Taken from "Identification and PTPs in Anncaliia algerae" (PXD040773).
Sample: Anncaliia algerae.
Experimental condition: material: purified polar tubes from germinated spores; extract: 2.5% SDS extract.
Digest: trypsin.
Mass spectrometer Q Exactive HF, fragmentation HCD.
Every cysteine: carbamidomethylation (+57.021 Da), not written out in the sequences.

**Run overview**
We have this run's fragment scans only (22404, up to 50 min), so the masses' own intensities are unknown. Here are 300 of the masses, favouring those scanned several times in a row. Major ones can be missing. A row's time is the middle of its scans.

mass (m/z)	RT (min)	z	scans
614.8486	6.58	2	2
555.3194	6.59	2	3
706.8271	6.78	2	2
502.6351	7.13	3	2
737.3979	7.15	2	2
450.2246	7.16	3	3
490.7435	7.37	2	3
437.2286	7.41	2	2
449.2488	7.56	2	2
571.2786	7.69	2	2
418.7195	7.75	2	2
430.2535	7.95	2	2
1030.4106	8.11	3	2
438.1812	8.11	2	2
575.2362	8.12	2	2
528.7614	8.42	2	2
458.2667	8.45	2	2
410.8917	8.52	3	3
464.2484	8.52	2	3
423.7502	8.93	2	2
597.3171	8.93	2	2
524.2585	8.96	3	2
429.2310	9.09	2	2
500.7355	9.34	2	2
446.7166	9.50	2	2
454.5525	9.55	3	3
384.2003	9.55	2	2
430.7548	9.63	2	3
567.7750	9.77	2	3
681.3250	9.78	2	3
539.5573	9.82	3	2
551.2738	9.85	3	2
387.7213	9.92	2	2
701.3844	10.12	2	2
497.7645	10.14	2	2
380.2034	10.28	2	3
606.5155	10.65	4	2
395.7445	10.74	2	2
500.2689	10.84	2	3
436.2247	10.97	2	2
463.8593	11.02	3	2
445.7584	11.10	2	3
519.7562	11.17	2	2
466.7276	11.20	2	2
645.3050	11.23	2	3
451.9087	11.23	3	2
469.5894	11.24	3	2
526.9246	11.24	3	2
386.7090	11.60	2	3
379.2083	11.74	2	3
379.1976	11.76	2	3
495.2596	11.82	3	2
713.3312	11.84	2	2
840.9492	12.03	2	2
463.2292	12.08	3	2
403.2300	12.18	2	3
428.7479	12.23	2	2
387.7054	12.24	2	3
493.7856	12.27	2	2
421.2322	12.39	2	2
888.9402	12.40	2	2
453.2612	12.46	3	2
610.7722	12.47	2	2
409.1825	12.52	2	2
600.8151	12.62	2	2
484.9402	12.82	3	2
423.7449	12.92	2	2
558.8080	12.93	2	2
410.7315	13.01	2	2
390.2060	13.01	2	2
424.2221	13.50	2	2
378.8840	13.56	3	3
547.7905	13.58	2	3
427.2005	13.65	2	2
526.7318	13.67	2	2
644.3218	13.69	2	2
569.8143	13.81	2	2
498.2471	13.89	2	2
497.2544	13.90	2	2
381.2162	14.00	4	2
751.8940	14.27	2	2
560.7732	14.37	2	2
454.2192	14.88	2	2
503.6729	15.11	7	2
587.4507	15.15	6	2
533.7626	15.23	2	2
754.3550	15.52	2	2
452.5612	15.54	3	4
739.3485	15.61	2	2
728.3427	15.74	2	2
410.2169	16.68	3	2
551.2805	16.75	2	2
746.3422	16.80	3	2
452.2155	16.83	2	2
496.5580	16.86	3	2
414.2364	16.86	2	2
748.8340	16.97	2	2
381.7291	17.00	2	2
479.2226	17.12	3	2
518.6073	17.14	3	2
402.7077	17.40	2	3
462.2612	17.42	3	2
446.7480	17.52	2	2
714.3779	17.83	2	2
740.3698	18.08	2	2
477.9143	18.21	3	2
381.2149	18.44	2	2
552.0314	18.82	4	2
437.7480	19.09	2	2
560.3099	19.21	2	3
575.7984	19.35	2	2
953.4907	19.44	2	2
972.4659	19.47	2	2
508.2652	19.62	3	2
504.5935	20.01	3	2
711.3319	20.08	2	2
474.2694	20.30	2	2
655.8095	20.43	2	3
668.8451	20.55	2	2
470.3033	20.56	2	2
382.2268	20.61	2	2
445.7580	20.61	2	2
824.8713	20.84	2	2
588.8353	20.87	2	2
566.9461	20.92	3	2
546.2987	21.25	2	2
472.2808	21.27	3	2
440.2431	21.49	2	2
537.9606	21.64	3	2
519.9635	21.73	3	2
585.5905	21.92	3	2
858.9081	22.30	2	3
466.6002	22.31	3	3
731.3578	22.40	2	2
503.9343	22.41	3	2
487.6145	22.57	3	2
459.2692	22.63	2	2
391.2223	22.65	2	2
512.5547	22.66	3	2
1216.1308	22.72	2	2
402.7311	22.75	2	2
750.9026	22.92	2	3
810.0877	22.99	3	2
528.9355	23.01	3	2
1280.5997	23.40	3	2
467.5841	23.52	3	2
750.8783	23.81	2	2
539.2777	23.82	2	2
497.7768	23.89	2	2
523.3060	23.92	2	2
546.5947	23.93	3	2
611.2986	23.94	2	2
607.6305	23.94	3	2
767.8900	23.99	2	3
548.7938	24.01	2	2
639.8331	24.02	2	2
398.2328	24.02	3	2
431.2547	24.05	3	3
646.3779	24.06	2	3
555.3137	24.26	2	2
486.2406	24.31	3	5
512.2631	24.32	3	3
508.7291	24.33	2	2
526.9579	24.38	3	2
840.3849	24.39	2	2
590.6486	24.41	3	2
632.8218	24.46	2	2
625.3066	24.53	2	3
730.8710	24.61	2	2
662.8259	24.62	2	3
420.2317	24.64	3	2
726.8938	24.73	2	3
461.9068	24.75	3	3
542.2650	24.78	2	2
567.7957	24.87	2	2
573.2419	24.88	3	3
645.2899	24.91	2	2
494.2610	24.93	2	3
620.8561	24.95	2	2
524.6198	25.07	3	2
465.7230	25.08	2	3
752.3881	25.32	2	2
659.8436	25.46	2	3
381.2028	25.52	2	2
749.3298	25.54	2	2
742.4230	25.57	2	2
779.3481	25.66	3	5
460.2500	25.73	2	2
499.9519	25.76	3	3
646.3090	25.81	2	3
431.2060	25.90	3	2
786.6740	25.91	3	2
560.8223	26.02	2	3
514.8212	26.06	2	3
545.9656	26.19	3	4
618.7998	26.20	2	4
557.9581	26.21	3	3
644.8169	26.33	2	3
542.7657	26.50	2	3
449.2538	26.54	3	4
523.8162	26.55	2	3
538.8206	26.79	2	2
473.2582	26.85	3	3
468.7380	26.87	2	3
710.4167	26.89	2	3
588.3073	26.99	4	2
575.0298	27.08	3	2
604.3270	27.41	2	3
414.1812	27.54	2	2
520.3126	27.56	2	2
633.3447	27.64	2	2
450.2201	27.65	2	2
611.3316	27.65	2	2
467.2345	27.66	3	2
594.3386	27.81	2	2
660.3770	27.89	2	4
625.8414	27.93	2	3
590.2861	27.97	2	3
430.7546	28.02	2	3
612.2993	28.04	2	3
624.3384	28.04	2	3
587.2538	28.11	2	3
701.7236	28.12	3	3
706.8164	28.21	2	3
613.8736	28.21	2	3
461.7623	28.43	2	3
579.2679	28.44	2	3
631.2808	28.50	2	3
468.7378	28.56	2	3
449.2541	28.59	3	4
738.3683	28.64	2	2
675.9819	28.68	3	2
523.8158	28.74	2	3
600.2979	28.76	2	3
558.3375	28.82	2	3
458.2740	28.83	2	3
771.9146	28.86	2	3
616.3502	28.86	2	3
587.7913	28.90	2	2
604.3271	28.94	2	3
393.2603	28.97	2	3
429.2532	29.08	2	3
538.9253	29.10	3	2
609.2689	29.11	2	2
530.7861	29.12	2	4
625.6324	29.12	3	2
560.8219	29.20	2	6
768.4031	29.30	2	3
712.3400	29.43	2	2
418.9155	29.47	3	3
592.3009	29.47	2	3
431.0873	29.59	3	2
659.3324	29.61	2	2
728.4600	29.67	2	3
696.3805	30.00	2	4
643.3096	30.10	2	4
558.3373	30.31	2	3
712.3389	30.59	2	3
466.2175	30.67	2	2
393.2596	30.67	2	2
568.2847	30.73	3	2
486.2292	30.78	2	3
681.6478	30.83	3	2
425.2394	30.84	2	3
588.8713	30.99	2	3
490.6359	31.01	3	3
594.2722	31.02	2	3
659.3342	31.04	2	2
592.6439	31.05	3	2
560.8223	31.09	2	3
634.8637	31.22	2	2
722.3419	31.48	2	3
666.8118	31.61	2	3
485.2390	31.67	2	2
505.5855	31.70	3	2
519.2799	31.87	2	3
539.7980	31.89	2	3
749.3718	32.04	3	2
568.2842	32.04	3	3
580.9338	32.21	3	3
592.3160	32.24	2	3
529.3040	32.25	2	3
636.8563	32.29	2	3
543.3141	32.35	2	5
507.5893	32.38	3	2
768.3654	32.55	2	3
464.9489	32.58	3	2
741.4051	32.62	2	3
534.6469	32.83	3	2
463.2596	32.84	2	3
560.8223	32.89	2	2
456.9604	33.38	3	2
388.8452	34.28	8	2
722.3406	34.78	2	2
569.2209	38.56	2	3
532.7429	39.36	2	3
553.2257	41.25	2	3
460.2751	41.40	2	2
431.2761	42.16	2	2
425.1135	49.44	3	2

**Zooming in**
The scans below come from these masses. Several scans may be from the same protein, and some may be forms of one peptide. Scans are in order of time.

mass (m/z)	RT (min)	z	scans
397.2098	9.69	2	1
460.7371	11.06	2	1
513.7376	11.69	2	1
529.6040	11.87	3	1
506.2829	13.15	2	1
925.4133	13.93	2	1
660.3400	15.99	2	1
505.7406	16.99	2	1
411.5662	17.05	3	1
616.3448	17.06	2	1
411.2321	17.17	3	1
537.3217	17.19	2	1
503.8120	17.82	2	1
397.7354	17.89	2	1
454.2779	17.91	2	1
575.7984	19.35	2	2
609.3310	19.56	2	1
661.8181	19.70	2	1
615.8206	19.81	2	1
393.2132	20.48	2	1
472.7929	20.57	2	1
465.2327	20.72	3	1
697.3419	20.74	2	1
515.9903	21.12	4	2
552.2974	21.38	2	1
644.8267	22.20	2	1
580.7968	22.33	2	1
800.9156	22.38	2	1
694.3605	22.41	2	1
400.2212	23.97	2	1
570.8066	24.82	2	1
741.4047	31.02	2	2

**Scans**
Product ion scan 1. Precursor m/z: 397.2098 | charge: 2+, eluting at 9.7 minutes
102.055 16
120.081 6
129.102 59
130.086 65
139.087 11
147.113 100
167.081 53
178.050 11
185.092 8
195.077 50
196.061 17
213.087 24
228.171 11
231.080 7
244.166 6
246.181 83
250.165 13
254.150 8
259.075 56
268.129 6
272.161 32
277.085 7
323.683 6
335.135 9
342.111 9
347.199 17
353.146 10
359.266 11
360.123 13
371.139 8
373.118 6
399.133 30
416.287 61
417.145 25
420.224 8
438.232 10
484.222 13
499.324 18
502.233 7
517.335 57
Marked peaks: 147.113 -> y1 | 246.181 -> y2 | 359.266 -> y3 | 416.287 -> y4 | 517.335 -> y5 | 277.085 -> b2 | 129.102 -> y1-H2O | 130.086 -> y1-NH3 | 228.171 -> y2-H2O | 499.324 -> y5-H2O | 250.165 -> y5-H2O++ | 323.683 -> y6-H2O++ | 213.087 -> b2-CH4SO | 259.075 -> b2-H2O | 360.123 -> b3-H2O | 417.145 -> b4-H2O | 102.055 -> a1 | 254.150 -> TGI-H2O internal | 272.161 -> TGI internal
Best candidate: EM[Oxidation]TGIVK
ID confidence: firm
Protein: Histone H4 (H312_00327, A0A059F5M5)

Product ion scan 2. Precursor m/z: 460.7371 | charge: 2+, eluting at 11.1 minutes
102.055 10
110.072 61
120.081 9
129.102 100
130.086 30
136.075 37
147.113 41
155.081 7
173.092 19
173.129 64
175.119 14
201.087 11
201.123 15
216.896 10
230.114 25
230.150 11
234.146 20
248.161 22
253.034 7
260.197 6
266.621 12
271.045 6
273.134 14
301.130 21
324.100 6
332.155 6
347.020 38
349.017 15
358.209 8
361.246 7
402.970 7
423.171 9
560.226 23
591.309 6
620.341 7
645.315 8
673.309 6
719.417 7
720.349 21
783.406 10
Marked peaks: 147.113 -> y1 | 248.161 -> y2 | 361.246 -> y3 | 620.341 -> y5 | 783.406 -> y6 | 301.130 -> b2 | 560.226 -> b4 | 673.309 -> b5 | 129.102 -> y1-H2O | 130.086 -> y1-NH3 | 230.150 -> y2-H2O | 273.134 -> a2 | 645.315 -> a5 | 423.171 -> YCV internal | 110.072 -> imm. H | 136.075 -> imm. Y
Best candidate: HYCVITK
ID confidence: firm
Protein: Uncharacterized protein (H312_02735, A0A059EYN6)

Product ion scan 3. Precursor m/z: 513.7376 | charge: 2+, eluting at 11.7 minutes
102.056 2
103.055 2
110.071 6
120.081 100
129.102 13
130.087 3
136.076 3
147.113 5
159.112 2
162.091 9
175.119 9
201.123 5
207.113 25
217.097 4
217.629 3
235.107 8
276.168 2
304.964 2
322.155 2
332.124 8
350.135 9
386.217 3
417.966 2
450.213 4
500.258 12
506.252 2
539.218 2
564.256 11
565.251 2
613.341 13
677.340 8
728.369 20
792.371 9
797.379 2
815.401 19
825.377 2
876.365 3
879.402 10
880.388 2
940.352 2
Marked peaks: 175.119 -> y1 | 322.155 -> y2 | 450.213 -> y3 | 564.256 -> y4 | 677.340 -> y5 | 792.371 -> y6 | 879.402 -> y7 | 235.107 -> b2 | 350.135 -> b3 | 386.217 -> y3-CH4SO | 500.258 -> y4-CH4SO | 613.341 -> y5-CH4SO | 728.369 -> y6-CH4SO | 815.401 -> y7-CH4SO | 217.097 -> b2-H2O | 332.124 -> b3-H2O | 207.113 -> a2 | 120.081 -> imm. F
Best candidate: FSDLNQM[Oxidation]R
ID confidence: firm
Protein: Uncharacterized protein (H312_02735, A0A059EYN6)

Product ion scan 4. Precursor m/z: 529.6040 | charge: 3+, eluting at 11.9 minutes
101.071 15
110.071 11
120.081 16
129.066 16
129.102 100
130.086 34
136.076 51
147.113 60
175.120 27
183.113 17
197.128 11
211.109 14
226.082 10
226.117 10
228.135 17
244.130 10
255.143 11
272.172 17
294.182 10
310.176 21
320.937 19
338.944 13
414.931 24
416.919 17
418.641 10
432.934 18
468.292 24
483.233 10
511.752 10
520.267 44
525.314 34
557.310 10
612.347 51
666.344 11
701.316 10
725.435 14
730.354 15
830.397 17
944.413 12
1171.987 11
Marked peaks: 175.120 -> y1 | 272.172 -> y2 | 468.292 -> y4 | 525.314 -> y5 | 612.347 -> y6 | 725.435 -> y7 | 255.143 -> y2-NH3 | 101.071 -> a1 | 294.182 -> PVP internal
Best candidate: QGDM[Oxidation]KGTQISGPVPR
ID confidence: good
Protein: Large ribosomal subunit protein uL14 (H312_01879, A0A059F171)

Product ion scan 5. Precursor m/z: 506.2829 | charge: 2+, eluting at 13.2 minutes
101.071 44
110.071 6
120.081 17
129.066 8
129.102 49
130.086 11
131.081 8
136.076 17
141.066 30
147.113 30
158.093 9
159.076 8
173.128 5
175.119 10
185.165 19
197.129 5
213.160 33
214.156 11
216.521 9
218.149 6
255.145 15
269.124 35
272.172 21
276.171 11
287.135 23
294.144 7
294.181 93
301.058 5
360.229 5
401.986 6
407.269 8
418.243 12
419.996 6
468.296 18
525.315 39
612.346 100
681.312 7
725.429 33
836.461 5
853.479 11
Against scan 4, this peptide measures about 575.24 Da lighter. Shared peaks include scan 4's y1, y2, y4, y5, y6 and y7.
Marked peaks: 175.119 -> y1 | 272.172 -> y2 | 468.296 -> y4 | 525.315 -> y5 | 612.346 -> y6 | 725.429 -> y7 | 159.076 -> b2 | 287.135 -> b3 | 158.093 -> y1-NH3 | 255.145 -> y2-NH3 | 836.461 -> y8-NH3 | 418.243 -> y8-H2O++ | 141.066 -> b2-H2O | 269.124 -> b3-H2O | 131.081 -> a2 | 197.129 -> PV internal | 294.181 -> PVP internal | 101.071 -> imm. Q
Best candidate: GTQISGPVPR
ID confidence: firm
Protein: Large ribosomal subunit protein uL14 (H312_01879, A0A059F171)

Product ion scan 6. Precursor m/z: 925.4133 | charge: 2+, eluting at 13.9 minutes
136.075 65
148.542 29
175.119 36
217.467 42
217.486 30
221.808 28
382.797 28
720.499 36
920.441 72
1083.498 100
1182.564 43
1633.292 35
Marked peaks: 175.119 -> y1 | 920.441 -> y8 | 1083.498 -> y9 | 1182.564 -> y10 | 136.075 -> imm. Y
Best candidate: YSNDSTVYTQENTTAR
ID confidence: good
Protein: PH domain-containing protein (H312_01976, A0A059F0X0)

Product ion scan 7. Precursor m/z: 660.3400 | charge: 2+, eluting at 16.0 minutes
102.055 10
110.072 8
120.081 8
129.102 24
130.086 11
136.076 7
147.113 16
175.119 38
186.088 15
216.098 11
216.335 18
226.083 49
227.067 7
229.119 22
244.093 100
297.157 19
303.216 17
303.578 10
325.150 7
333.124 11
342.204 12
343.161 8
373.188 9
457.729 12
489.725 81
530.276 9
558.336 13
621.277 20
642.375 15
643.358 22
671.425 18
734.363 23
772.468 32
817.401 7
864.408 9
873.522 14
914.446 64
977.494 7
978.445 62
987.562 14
Marked peaks: 175.119 -> y1 | 558.336 -> y5 | 671.425 -> y6 | 772.468 -> y7 | 873.522 -> y8 | 987.562 -> y9 | 186.088 -> b3 | 333.124 -> b4
Best candidate: AGGM[Oxidation]NTTLNAVVR
ID confidence: firm
Protein: 6-phosphofructokinase (H312_02188, A0A059EZS9)

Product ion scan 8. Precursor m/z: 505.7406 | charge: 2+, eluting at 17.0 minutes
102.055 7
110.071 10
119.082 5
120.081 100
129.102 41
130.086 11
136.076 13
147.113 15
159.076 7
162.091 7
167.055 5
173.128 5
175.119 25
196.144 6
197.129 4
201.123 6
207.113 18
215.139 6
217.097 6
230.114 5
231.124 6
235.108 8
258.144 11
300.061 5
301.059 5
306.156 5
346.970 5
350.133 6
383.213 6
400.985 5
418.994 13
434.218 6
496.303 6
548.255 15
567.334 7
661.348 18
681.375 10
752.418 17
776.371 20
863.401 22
Compared with scan 3, the neutral mass is about 15.99 Da lighter. Shared peaks include scan 3's b2, b3 and y1. Moved by the same mass: that scan's y2 to 306.156, y3 to 434.218, y4 to 548.255, y5 to 661.348, y6 to 776.371.
Marked peaks: 175.119 -> y1 | 306.156 -> y2 | 434.218 -> y3 | 548.255 -> y4 | 661.348 -> y5 | 776.371 -> y6 | 863.401 -> y7 | 235.108 -> b2 | 350.133 -> b3 | 217.097 -> b2-H2O | 207.113 -> a2 | 120.081 -> imm. F
Best candidate: FSDLNQMR
ID confidence: firm
Protein: Uncharacterized protein (H312_02735, A0A059EYN6)

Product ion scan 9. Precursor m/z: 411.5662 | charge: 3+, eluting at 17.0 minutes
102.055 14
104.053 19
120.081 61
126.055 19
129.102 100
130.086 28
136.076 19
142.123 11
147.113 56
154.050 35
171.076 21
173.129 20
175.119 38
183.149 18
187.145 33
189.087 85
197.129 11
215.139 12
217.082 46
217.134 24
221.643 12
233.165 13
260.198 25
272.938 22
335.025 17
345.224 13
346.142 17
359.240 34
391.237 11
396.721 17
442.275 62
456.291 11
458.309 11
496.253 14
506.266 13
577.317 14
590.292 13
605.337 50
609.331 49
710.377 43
Marked peaks: 175.119 -> y1 | 345.224 -> y3 | 442.275 -> y4 | 221.643 -> y4++ | 590.292 -> b5 | 346.142 -> b3-NH3 | 104.053 -> imm. M
Best candidate: KSM[Oxidation]INISPIGR picked at isotope +1
ID confidence: tentative
Protein: Phosphomannomutase (H312_01333, A0A059F234), if the peptide is right

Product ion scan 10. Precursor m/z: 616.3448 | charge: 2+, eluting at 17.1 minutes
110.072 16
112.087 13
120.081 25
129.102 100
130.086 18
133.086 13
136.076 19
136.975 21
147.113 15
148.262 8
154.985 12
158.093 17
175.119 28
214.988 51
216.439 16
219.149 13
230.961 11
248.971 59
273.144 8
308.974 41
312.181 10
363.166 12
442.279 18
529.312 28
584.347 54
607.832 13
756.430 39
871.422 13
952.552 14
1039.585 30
Marked peaks: 175.119 -> y1 | 442.279 -> y4 | 529.312 -> y5 | 756.430 -> y7 | 363.166 -> b3 | 158.093 -> y1-NH3 | 952.552 -> y9-CH4SO | 1039.585 -> y10-CH4SO | 584.347 -> parent-CH4SO++ | 607.832 -> parent-NH3++ | 112.087 -> imm. R-NH3
Best candidate: KSM[Oxidation]INISPIGR
ID confidence: firm
Protein: Phosphomannomutase (H312_01333, A0A059F234)

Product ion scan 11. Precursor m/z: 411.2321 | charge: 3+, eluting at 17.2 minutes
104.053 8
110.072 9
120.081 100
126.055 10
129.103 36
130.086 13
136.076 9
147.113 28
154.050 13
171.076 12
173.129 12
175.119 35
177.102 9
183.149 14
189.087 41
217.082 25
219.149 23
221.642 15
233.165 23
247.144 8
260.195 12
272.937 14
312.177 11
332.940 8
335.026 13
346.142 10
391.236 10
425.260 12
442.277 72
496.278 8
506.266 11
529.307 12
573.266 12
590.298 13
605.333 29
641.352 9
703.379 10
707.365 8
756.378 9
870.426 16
Same neutral mass as scan 10, at another charge and at about the same time. Shared peaks include that scan's y1, y4 and y5.
Marked peaks: 175.119 -> y1 | 442.277 -> y4 | 221.642 -> y4++ | 529.307 -> y5 | 590.298 -> b5 | 703.379 -> b6 | 346.142 -> b3-NH3 | 573.266 -> b5-NH3 | 104.053 -> imm. M
Best candidate: KSM[Oxidation]INISPIGR
ID confidence: good
Protein: Phosphomannomutase (H312_01333, A0A059F234)

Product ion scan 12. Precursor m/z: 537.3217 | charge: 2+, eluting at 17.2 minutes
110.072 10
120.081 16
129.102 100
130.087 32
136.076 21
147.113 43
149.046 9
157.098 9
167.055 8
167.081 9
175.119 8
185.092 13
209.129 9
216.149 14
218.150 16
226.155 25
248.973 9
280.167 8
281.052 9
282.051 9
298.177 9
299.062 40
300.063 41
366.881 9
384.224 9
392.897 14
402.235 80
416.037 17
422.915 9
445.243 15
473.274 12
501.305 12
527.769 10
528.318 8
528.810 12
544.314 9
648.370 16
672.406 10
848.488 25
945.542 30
Marked peaks: 147.113 -> y1 | 218.150 -> y2 | 402.235 -> y4 | 501.305 -> y5 | 648.370 -> y6 | 848.488 -> y8 | 945.542 -> y9 | 473.274 -> y9++ | 226.155 -> b2 | 672.406 -> b6 | 129.102 -> y1-H2O | 130.087 -> y1-NH3 | 384.224 -> y4-H2O | 209.129 -> b2-NH3 | 528.318 -> parent-H2O++ | 528.810 -> parent-NH3++ | 157.098 -> PS-CO internal | 167.081 -> PS-H2O internal | 185.092 -> PS internal | 280.167 -> PSL-H2O internal | 298.177 -> PSL internal | 445.243 -> PSLF internal | 544.314 -> PSLFV internal | 120.081 -> imm. F
Best candidate: KPSLFVPSAK
ID confidence: firm
Protein: Uncharacterized protein (H312_01878, A0A059F0M3)

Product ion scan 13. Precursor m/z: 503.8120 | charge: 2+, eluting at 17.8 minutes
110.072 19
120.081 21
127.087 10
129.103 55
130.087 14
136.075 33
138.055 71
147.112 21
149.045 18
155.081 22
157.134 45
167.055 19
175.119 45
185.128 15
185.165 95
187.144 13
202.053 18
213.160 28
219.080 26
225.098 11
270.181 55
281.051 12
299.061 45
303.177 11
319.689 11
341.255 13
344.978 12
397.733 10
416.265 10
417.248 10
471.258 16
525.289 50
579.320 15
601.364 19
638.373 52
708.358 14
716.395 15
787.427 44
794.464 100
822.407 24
Marked peaks: 175.119 -> y1 | 525.289 -> y5 | 638.373 -> y6 | 319.689 -> y6++ | 794.464 -> y8 | 397.733 -> y8++ | 213.160 -> b2 | 270.181 -> b3 | 185.165 -> a2 | 110.072 -> imm. H
Best candidate: VIGVLGVHGR
ID confidence: firm
Protein: Large ribosomal subunit protein uL14 (H312_01879, A0A059F171)

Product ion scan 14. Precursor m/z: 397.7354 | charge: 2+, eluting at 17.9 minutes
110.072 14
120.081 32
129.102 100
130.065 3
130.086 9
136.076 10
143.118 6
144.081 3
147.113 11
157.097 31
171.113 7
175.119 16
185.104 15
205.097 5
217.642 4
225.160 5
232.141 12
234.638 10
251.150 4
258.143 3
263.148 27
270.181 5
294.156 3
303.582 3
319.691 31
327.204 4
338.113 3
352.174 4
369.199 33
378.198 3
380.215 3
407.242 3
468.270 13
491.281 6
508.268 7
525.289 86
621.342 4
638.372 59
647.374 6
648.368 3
Against scan 13, the neutral mass is about 212.15 Da lighter. Shared peaks include that scan's y1, y5, y6 and y6++.
Marked peaks: 175.119 -> y1 | 232.141 -> y2 | 369.199 -> y3 | 468.270 -> y4 | 234.638 -> y4++ | 525.289 -> y5 | 263.148 -> y5++ | 638.372 -> y6 | 319.691 -> y6++ | 157.097 -> b2 | 270.181 -> b3 | 327.204 -> b4 | 352.174 -> y3-NH3 | 508.268 -> y5-NH3 | 621.342 -> y6-NH3 | 129.102 -> a2 | 143.118 -> LG-CO internal | 171.113 -> LG internal | 294.156 -> GVH internal | 407.242 -> LGVH internal | 110.072 -> imm. H
Best candidate: GVLGVHGR
ID confidence: firm
Protein: Large ribosomal subunit protein uL14 (H312_01879, A0A059F171)

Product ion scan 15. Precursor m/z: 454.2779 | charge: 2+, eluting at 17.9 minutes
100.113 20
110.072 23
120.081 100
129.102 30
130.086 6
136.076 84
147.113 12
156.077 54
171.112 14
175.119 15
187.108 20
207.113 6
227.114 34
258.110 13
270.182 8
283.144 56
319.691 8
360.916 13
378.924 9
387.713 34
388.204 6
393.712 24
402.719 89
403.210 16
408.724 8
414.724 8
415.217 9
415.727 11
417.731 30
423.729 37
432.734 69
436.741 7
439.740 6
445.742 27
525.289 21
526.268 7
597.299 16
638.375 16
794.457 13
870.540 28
Compared with scan 13, the neutral mass is about 99.07 Da lighter. The peaks in common include that scan's y1, y5, y6, y6++ and y8. Shifted by that mass: scan 13's b3 to 171.112 (b2 here).
Marked peaks: 175.119 -> y1 | 525.289 -> y5 | 638.375 -> y6 | 319.691 -> y6++ | 794.457 -> y8 | 171.112 -> b2 | 270.182 -> b3 | 110.072 -> imm. H
Best candidate: IGVLGVHGR
ID confidence: fair
Protein: Large ribosomal subunit protein uL14 (H312_01879, A0A059F171), if the peptide is right

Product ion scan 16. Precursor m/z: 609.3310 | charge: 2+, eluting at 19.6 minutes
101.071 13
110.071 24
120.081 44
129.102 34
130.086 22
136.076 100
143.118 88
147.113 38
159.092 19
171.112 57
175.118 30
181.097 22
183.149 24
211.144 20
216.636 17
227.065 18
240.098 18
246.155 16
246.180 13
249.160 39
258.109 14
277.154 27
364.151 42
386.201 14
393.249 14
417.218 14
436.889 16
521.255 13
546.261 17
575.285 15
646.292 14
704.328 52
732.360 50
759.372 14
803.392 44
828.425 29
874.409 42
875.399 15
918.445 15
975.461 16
Marked peaks: 147.113 -> y1 | 521.255 -> y5 | 386.201 -> y7++ | 828.425 -> y8 | 277.154 -> b2 | 129.102 -> y1-H2O | 130.086 -> y1-NH3 | 249.160 -> a2 | 110.071 -> imm. H | 136.076 -> imm. Y
Best candidate: YLIGHLSDTAK
ID confidence: fair
Protein: 6-phosphofructokinase (H312_02188, A0A059EZS9), if the peptide is right

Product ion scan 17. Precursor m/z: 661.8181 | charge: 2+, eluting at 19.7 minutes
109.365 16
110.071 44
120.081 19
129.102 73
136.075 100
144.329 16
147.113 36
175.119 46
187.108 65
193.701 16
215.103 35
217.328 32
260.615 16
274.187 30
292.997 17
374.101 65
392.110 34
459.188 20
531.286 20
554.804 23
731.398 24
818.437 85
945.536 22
Marked peaks: 175.119 -> y1 | 274.187 -> y2 | 531.286 -> y4 | 731.398 -> y6 | 818.437 -> y7 | 392.110 -> b3 | 374.101 -> b3-H2O
Best candidate: EDM[Oxidation]ISSIQEVR
ID confidence: good
Protein: 6-phosphofructokinase (H312_02188, A0A059EZS9)

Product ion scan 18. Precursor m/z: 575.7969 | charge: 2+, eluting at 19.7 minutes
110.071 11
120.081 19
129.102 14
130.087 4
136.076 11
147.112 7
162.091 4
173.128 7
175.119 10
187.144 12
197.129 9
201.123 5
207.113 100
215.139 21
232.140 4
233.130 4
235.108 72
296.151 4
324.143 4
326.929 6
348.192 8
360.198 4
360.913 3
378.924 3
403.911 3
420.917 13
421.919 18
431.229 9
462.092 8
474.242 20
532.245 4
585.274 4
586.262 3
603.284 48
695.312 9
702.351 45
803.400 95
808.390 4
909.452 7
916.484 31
Marked peaks: 175.119 -> y1 | 232.140 -> y2 | 360.198 -> y3 | 474.242 -> y4 | 603.284 -> y5 | 702.351 -> y6 | 803.400 -> y7 | 916.484 -> y8 | 235.108 -> b2 | 348.192 -> b3 | 585.274 -> y5-H2O | 586.262 -> y5-NH3 | 431.229 -> b4-H2O | 207.113 -> a2 | 173.128 -> TV-CO internal | 187.144 -> IT-CO internal | 197.129 -> IT-H2O internal | 201.123 -> TV internal | 215.139 -> IT internal | 120.081 -> imm. F
Best candidate: SFITVENQGR
ID confidence: firm
Protein: Uncharacterized protein (H312_02110, A0A059EZL0)

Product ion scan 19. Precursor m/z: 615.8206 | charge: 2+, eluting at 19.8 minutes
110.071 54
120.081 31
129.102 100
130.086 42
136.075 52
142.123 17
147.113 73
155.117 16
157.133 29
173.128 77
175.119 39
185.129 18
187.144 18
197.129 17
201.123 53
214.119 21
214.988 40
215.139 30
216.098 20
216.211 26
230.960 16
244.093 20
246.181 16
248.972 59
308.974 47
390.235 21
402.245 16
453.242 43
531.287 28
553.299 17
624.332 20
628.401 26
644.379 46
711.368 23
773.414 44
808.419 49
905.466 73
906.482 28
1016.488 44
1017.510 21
Marked peaks: 175.119 -> y1 | 402.245 -> y3 | 531.287 -> y4 | 773.414 -> y6 | 215.139 -> b2 | 197.129 -> b2-H2O | 187.144 -> a2
Best candidate: LTNEEIENLR
ID confidence: firm
Protein: CSC1/OSCA1-like 7TM region domain-containing protein (H312_01681, A0A059F0S9)

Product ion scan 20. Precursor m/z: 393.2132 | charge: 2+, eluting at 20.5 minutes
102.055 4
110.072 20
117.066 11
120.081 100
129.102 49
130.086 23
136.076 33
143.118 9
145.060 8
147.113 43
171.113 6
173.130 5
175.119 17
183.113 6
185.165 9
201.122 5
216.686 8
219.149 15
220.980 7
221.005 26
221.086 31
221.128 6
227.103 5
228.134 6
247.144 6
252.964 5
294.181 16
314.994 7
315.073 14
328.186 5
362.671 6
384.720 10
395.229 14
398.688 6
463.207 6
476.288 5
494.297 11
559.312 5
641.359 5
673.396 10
Marked peaks: 147.113 -> y1 | 294.181 -> y2 | 395.229 -> y3 | 494.297 -> y4 | 641.359 -> y5 | 145.060 -> b2 | 129.102 -> y1-H2O | 130.086 -> y1-NH3 | 476.288 -> y4-H2O | 117.066 -> a2 | 173.130 -> VT-CO internal | 183.113 -> VT-H2O internal | 201.122 -> VT internal | 219.149 -> FV-CO internal | 247.144 -> FV internal | 120.081 -> imm. F
Best candidate: SGFVTFK
ID confidence: good
Protein: CSC1/OSCA1-like 7TM region domain-containing protein (H312_01681, A0A059F0S9)

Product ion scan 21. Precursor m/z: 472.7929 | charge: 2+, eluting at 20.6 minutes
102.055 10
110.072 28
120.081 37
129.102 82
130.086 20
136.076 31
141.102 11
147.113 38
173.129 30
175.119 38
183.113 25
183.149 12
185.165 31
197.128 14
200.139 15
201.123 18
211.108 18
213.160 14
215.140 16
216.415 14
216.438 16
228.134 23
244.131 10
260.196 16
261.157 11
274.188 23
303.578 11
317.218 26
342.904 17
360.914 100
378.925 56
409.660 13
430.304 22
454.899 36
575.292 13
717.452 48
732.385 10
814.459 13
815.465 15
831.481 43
Marked peaks: 147.113 -> y1 | 260.196 -> y2 | 317.218 -> y3 | 430.304 -> y4 | 717.452 -> y7 | 831.481 -> y8 | 228.134 -> b2 | 129.102 -> y1-H2O | 130.086 -> y1-NH3 | 814.459 -> y8-NH3 | 211.108 -> b2-NH3 | 200.139 -> a2
Best candidate: INSTVLGIK
ID confidence: firm
Protein: 6-phosphofructokinase (H312_02188, A0A059EZS9)

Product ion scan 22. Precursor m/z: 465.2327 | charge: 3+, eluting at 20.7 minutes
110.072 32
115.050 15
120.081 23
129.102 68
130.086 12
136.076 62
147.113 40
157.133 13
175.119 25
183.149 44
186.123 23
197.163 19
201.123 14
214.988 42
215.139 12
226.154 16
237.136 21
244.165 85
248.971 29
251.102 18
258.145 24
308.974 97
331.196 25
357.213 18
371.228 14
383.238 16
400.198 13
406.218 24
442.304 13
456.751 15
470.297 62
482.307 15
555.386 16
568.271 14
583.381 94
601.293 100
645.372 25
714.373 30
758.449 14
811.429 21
Marked peaks: 147.113 -> y1 | 383.238 -> y3 | 482.307 -> y4 | 645.372 -> y5 | 758.449 -> y6 | 115.050 -> b2 | 129.102 -> y1-H2O | 130.086 -> y1-NH3 | 110.072 -> imm. H | 136.076 -> imm. Y
Best candidate: GGNDYEIYVHVK
ID confidence: good
Protein: Phosphomannomutase (H312_01333, A0A059F234)

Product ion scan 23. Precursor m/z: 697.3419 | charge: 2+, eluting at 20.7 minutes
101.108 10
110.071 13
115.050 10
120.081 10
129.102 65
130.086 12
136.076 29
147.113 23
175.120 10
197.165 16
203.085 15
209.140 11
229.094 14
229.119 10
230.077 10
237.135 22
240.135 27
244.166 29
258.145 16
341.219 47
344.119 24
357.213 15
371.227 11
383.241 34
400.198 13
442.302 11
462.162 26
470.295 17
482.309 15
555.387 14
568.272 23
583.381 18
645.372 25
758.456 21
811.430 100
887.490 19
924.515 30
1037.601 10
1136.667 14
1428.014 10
The same neutral mass as scan 22, in a different charge state and at about the same time. Recurring here: that scan's b2, y1, y3, y4, y5 and y6.
Marked peaks: 147.113 -> y1 | 383.241 -> y3 | 482.309 -> y4 | 645.372 -> y5 | 758.456 -> y6 | 115.050 -> b2 | 229.094 -> b3 | 344.119 -> b4 | 129.102 -> y1-H2O | 130.086 -> y1-NH3 | 400.198 -> YVH internal | 101.108 -> imm. K | 110.071 -> imm. H | 136.076 -> imm. Y
Best candidate: GGNDYEIYVHVK
ID confidence: firm
Protein: Phosphomannomutase (H312_01333, A0A059F234)

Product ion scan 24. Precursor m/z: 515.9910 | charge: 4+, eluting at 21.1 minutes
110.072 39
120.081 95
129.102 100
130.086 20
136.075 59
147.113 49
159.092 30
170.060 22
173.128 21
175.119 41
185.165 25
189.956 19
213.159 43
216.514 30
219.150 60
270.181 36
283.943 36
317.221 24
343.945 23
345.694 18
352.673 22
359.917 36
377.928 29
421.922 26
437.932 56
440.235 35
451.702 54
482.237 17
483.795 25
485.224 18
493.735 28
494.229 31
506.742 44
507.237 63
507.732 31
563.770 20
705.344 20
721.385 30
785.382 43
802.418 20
Marked peaks: 175.119 -> y1 | 440.235 -> y4 | 345.694 -> y6++ | 482.237 -> y9++ | 563.770 -> y10++ | 110.072 -> imm. H | 136.075 -> imm. Y | 159.092 -> imm. W
Best candidate: WYACGPTVYDSAHIGHAR
ID confidence: good
Protein: cysteine--tRNA ligase (H312_00755, A0A059F4F3)

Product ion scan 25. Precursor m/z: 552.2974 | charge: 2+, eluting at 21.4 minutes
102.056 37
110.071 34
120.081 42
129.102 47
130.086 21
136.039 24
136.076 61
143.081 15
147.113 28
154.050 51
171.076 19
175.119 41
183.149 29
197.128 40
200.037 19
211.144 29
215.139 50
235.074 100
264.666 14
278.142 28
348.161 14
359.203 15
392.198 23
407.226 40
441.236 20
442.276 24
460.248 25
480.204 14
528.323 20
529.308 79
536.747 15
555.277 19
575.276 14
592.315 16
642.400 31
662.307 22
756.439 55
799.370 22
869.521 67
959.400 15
Compared with scan 11, the neutral mass is about 128.09 Da lighter. Recurring here: scan 11's y1, y4 and y5. Shifted by that mass: scan 11's b6 to 575.276 (b5 here).
Marked peaks: 175.119 -> y1 | 442.276 -> y4 | 529.308 -> y5 | 642.400 -> y6 | 756.439 -> y7 | 869.521 -> y8 | 235.074 -> b2 | 348.161 -> b3 | 575.276 -> b5 | 662.307 -> b6 | 171.076 -> b2-CH4SO
Best candidate: SM[Oxidation]INISPIGR
ID confidence: firm
Protein: Phosphomannomutase (H312_01333, A0A059F234)

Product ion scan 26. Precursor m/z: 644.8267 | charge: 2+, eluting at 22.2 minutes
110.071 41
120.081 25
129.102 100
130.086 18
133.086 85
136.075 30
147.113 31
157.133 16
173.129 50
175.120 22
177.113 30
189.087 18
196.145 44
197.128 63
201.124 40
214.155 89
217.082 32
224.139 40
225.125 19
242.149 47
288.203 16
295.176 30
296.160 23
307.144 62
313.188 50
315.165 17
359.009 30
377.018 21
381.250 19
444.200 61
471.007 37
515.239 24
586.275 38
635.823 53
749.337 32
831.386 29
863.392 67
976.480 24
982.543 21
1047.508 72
Marked peaks: 147.113 -> y1 | 307.144 -> y2 | 444.200 -> y3 | 515.239 -> y4 | 586.275 -> y5 | 749.337 -> y6 | 863.392 -> y7 | 976.480 -> y8 | 1047.508 -> y9 | 242.149 -> b2 | 313.188 -> b3 | 129.102 -> y1-H2O | 130.086 -> y1-NH3 | 224.139 -> b2-H2O | 225.125 -> b2-NH3 | 295.176 -> b3-H2O | 296.160 -> b3-NH3 | 214.155 -> a2 | 635.823 -> parent-H2O++ | 110.071 -> imm. H | 136.075 -> imm. Y
Best candidate: QLAINYAAHCK
ID confidence: firm
Protein: Histone H4 (H312_00327, A0A059F5M5)

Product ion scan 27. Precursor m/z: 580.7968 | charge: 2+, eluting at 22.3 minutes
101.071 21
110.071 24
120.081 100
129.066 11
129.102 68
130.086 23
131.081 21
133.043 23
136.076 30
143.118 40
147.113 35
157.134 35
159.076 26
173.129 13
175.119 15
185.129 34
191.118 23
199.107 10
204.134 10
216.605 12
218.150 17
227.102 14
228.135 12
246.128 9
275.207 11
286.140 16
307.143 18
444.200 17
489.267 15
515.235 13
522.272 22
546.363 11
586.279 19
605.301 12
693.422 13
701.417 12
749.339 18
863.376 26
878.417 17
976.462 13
Against scan 26, this peptide measures about 128.06 Da lighter. Recurring here: scan 26's y1, y2, y3, y4, y5, y6, y7 and y8. Moved by the same mass: scan 26's b3 to 185.129 (b2 here).
Marked peaks: 147.113 -> y1 | 307.143 -> y2 | 444.200 -> y3 | 515.235 -> y4 | 586.279 -> y5 | 749.339 -> y6 | 863.376 -> y7 | 976.462 -> y8 | 185.129 -> b2 | 129.102 -> y1-H2O | 130.086 -> y1-NH3 | 157.134 -> a2 | 110.071 -> imm. H | 133.043 -> imm. C(cam) | 136.076 -> imm. Y
Best candidate: LAINYAAHCK
ID confidence: firm
Protein: Histone H4 (H312_00327, A0A059F5M5)

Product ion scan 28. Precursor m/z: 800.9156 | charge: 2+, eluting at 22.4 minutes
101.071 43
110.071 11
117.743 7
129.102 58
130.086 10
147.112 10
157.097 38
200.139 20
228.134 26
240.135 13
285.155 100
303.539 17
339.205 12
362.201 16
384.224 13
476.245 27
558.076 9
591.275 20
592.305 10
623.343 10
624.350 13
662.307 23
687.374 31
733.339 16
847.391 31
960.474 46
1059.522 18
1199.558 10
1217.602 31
Marked peaks: 147.112 -> y1 | 362.201 -> y4 | 476.245 -> y5 | 591.275 -> y6 | 662.307 -> y7 | 733.339 -> y8 | 847.391 -> y9 | 960.474 -> y10 | 1059.522 -> y11 | 1217.602 -> y13 | 157.097 -> b2 | 285.155 -> b3 | 384.224 -> b4 | 130.086 -> y1-NH3 | 200.139 -> y2-H2O | 623.343 -> b7-H2O | 129.102 -> a2 | 228.134 -> VQ internal | 101.071 -> imm. Q
Best candidate: GVQVGTVLNAADNSGAK
ID confidence: firm
Protein: Large ribosomal subunit protein uL14 (H312_01879, A0A059F171)

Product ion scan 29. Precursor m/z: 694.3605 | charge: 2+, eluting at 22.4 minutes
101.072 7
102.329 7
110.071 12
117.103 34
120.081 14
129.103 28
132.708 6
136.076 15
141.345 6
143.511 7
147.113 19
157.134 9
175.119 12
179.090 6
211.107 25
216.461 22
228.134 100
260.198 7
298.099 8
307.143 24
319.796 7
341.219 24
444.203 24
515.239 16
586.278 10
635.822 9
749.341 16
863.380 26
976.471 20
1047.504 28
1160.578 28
Against scan 26, this peptide measures about 99.07 Da heavier. Recurring here: scan 26's y2, y3, y4, y5, y6, y7, y8 and y9. Moved by the same mass: scan 26's b2 to 341.219 (b3 here).
Marked peaks: 147.113 -> y1 | 307.143 -> y2 | 444.203 -> y3 | 515.239 -> y4 | 586.278 -> y5 | 749.341 -> y6 | 863.380 -> y7 | 976.471 -> y8 | 1047.504 -> y9 | 1160.578 -> y10 | 228.134 -> b2 | 341.219 -> b3 | 129.103 -> y1-H2O | 211.107 -> b2-NH3 | 298.099 -> HC internal | 101.072 -> imm. Q | 110.071 -> imm. H | 136.076 -> imm. Y
Best candidate: VQLAINYAAHCK
ID confidence: firm
Protein: Histone H4 (H312_00327, A0A059F5M5)

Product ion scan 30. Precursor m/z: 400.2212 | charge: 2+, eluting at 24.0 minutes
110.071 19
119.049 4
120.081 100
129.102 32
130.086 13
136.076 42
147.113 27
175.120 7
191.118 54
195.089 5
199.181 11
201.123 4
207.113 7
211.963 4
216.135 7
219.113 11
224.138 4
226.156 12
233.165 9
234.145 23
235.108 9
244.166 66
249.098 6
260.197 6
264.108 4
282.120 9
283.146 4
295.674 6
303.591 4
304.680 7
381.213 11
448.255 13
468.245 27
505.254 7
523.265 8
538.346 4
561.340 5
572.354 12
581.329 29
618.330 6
Marked peaks: 147.113 -> y1 | 234.145 -> y2 | 381.213 -> y3 | 468.245 -> y4 | 581.329 -> y5 | 219.113 -> b2 | 129.102 -> y1-H2O | 130.086 -> y1-NH3 | 216.135 -> y2-H2O | 191.118 -> a2 | 201.123 -> IS internal | 207.113 -> SF-CO internal | 235.108 -> SF internal | 120.081 -> imm. F
Best candidate: AFISFSK
ID confidence: good
Protein: Lipoprotein (H312_02994, A0A059EY45)

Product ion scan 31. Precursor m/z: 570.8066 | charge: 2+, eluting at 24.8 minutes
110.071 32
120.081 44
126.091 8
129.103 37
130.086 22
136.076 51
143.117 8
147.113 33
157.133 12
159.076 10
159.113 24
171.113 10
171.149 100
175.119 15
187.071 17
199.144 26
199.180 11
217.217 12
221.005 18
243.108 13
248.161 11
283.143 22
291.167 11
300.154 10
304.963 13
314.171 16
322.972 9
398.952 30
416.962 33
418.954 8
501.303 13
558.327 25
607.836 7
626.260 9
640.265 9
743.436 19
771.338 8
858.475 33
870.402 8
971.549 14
Marked peaks: none made
Best candidate: unknown

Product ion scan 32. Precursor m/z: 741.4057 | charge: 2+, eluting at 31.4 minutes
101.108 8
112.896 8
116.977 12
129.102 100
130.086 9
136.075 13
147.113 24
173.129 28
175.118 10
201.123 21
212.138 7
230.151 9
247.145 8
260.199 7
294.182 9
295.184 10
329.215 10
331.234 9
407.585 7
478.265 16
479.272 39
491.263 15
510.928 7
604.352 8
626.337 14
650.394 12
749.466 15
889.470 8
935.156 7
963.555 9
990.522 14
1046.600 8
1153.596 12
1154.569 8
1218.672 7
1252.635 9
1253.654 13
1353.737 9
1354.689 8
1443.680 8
Marked peaks: 147.113 -> y1 | 260.199 -> y2 | 331.234 -> y3 | 491.263 -> y4 | 604.352 -> y5 | 889.470 -> y8 | 990.522 -> y9 | 1153.596 -> y10 | 230.151 -> b2 | 329.215 -> b3 | 129.102 -> y1-H2O | 130.086 -> y1-NH3 | 212.138 -> b2-H2O | 101.108 -> a1 | 136.075 -> imm. Y
Best candidate: KTVYTADVLCALK
ID confidence: firm
Protein: Histone H4 (H312_00327, A0A059F5M5)

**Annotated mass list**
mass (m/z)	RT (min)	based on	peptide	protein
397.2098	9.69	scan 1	EM[Oxidation]TGIVK	Histone H4 (A0A059F5M5)
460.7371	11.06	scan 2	HYCVITK	Uncharacterized protein (A0A059EYN6)
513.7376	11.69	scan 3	FSDLNQM[Oxidation]R	Uncharacterized protein (A0A059EYN6)
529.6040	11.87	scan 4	QGDM[Oxidation]KGTQISGPVPR	Large ribosomal subunit protein uL14 (A0A059F171)
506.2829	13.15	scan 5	GTQISGPVPR	Large ribosomal subunit protein uL14 (A0A059F171)
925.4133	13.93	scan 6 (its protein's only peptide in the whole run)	YSNDSTVYTQENTTAR	PH domain-containing protein (A0A059F0X0) (rests on one peptide)
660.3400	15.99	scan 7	AGGM[Oxidation]NTTLNAVVR	6-phosphofructokinase (A0A059EZS9)
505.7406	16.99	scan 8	FSDLNQMR	Uncharacterized protein (A0A059EYN6)
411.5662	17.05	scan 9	KSM[Oxidation]INISPIGR picked at isotope +1 (uncertain)	Phosphomannomutase (A0A059F234), if the peptide is right
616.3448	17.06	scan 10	KSM[Oxidation]INISPIGR	Phosphomannomutase (A0A059F234)
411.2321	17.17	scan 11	KSM[Oxidation]INISPIGR	Phosphomannomutase (A0A059F234)
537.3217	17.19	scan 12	KPSLFVPSAK	Uncharacterized protein (A0A059F0M3)
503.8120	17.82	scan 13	VIGVLGVHGR	Large ribosomal subunit protein uL14 (A0A059F171)
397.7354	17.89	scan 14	GVLGVHGR	Large ribosomal subunit protein uL14 (A0A059F171)
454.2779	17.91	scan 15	IGVLGVHGR (uncertain)	Large ribosomal subunit protein uL14 (A0A059F171), if the peptide is right
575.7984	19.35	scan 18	SFITVENQGR	Uncharacterized protein (A0A059EZL0)
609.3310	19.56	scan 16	YLIGHLSDTAK (uncertain)	6-phosphofructokinase (A0A059EZS9), if the peptide is right
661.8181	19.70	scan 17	EDM[Oxidation]ISSIQEVR	6-phosphofructokinase (A0A059EZS9)
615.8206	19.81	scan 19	LTNEEIENLR	CSC1/OSCA1-like 7TM region domain-containing protein (A0A059F0S9)
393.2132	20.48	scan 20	SGFVTFK	CSC1/OSCA1-like 7TM region domain-containing protein (A0A059F0S9)
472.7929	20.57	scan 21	INSTVLGIK	6-phosphofructokinase (A0A059EZS9)
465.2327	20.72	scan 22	GGNDYEIYVHVK	Phosphomannomutase (A0A059F234)
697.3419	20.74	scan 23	GGNDYEIYVHVK	Phosphomannomutase (A0A059F234)
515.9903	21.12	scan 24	WYACGPTVYDSAHIGHAR	cysteine--tRNA ligase (A0A059F4F3)
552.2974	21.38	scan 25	SM[Oxidation]INISPIGR	Phosphomannomutase (A0A059F234)
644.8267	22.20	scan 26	QLAINYAAHCK	Histone H4 (A0A059F5M5)
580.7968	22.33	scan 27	LAINYAAHCK	Histone H4 (A0A059F5M5)
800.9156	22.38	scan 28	GVQVGTVLNAADNSGAK	Large ribosomal subunit protein uL14 (A0A059F171)
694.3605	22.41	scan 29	VQLAINYAAHCK	Histone H4 (A0A059F5M5)
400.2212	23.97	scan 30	AFISFSK	Lipoprotein (A0A059EY45)
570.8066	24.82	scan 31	no label	-
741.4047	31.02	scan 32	KTVYTADVLCALK	Histone H4 (A0A059F5M5)

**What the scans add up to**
- Scans 1, 26, 27, 29 and 32: 5 peptides of Histone H4 (H312_00327, A0A059F5M5). These scans cover residues 58-64, 71-82 and 84-96 of its 106 residues.
- Scans 2, 3 and 8: 2 peptides of Uncharacterized protein (H312_02735, A0A059EYN6). These scans cover residues 137-143 and 210-217 of its 282 residues.
- Scans 4, 5, 13, 14 and 28: 5 peptides of Large ribosomal subunit protein uL14 (H312_01879, A0A059F171). These scans cover residues 19-35, 39-48 and 109-123 of its 140 residues. Scan 15 may belong here too.
- Scans 7, 17 and 21: 3 peptides of 6-phosphofructokinase (H312_02188, A0A059EZS9). These scans cover residues 324-334, 492-504 and 753-761 of its 826 residues. Scan 16 may belong here too.
- Scans 10, 11, 22, 23 and 25: 3 peptides of Phosphomannomutase (H312_01333, A0A059F234). These scans cover residues 126-136 and 214-225 of its 249 residues. Scan 9 may belong here too.
- Scans 19 and 20: 2 peptides of CSC1/OSCA1-like 7TM region domain-containing protein (H312_01681, A0A059F0S9). These scans cover residues 302-311 and 438-444 of its 900 residues.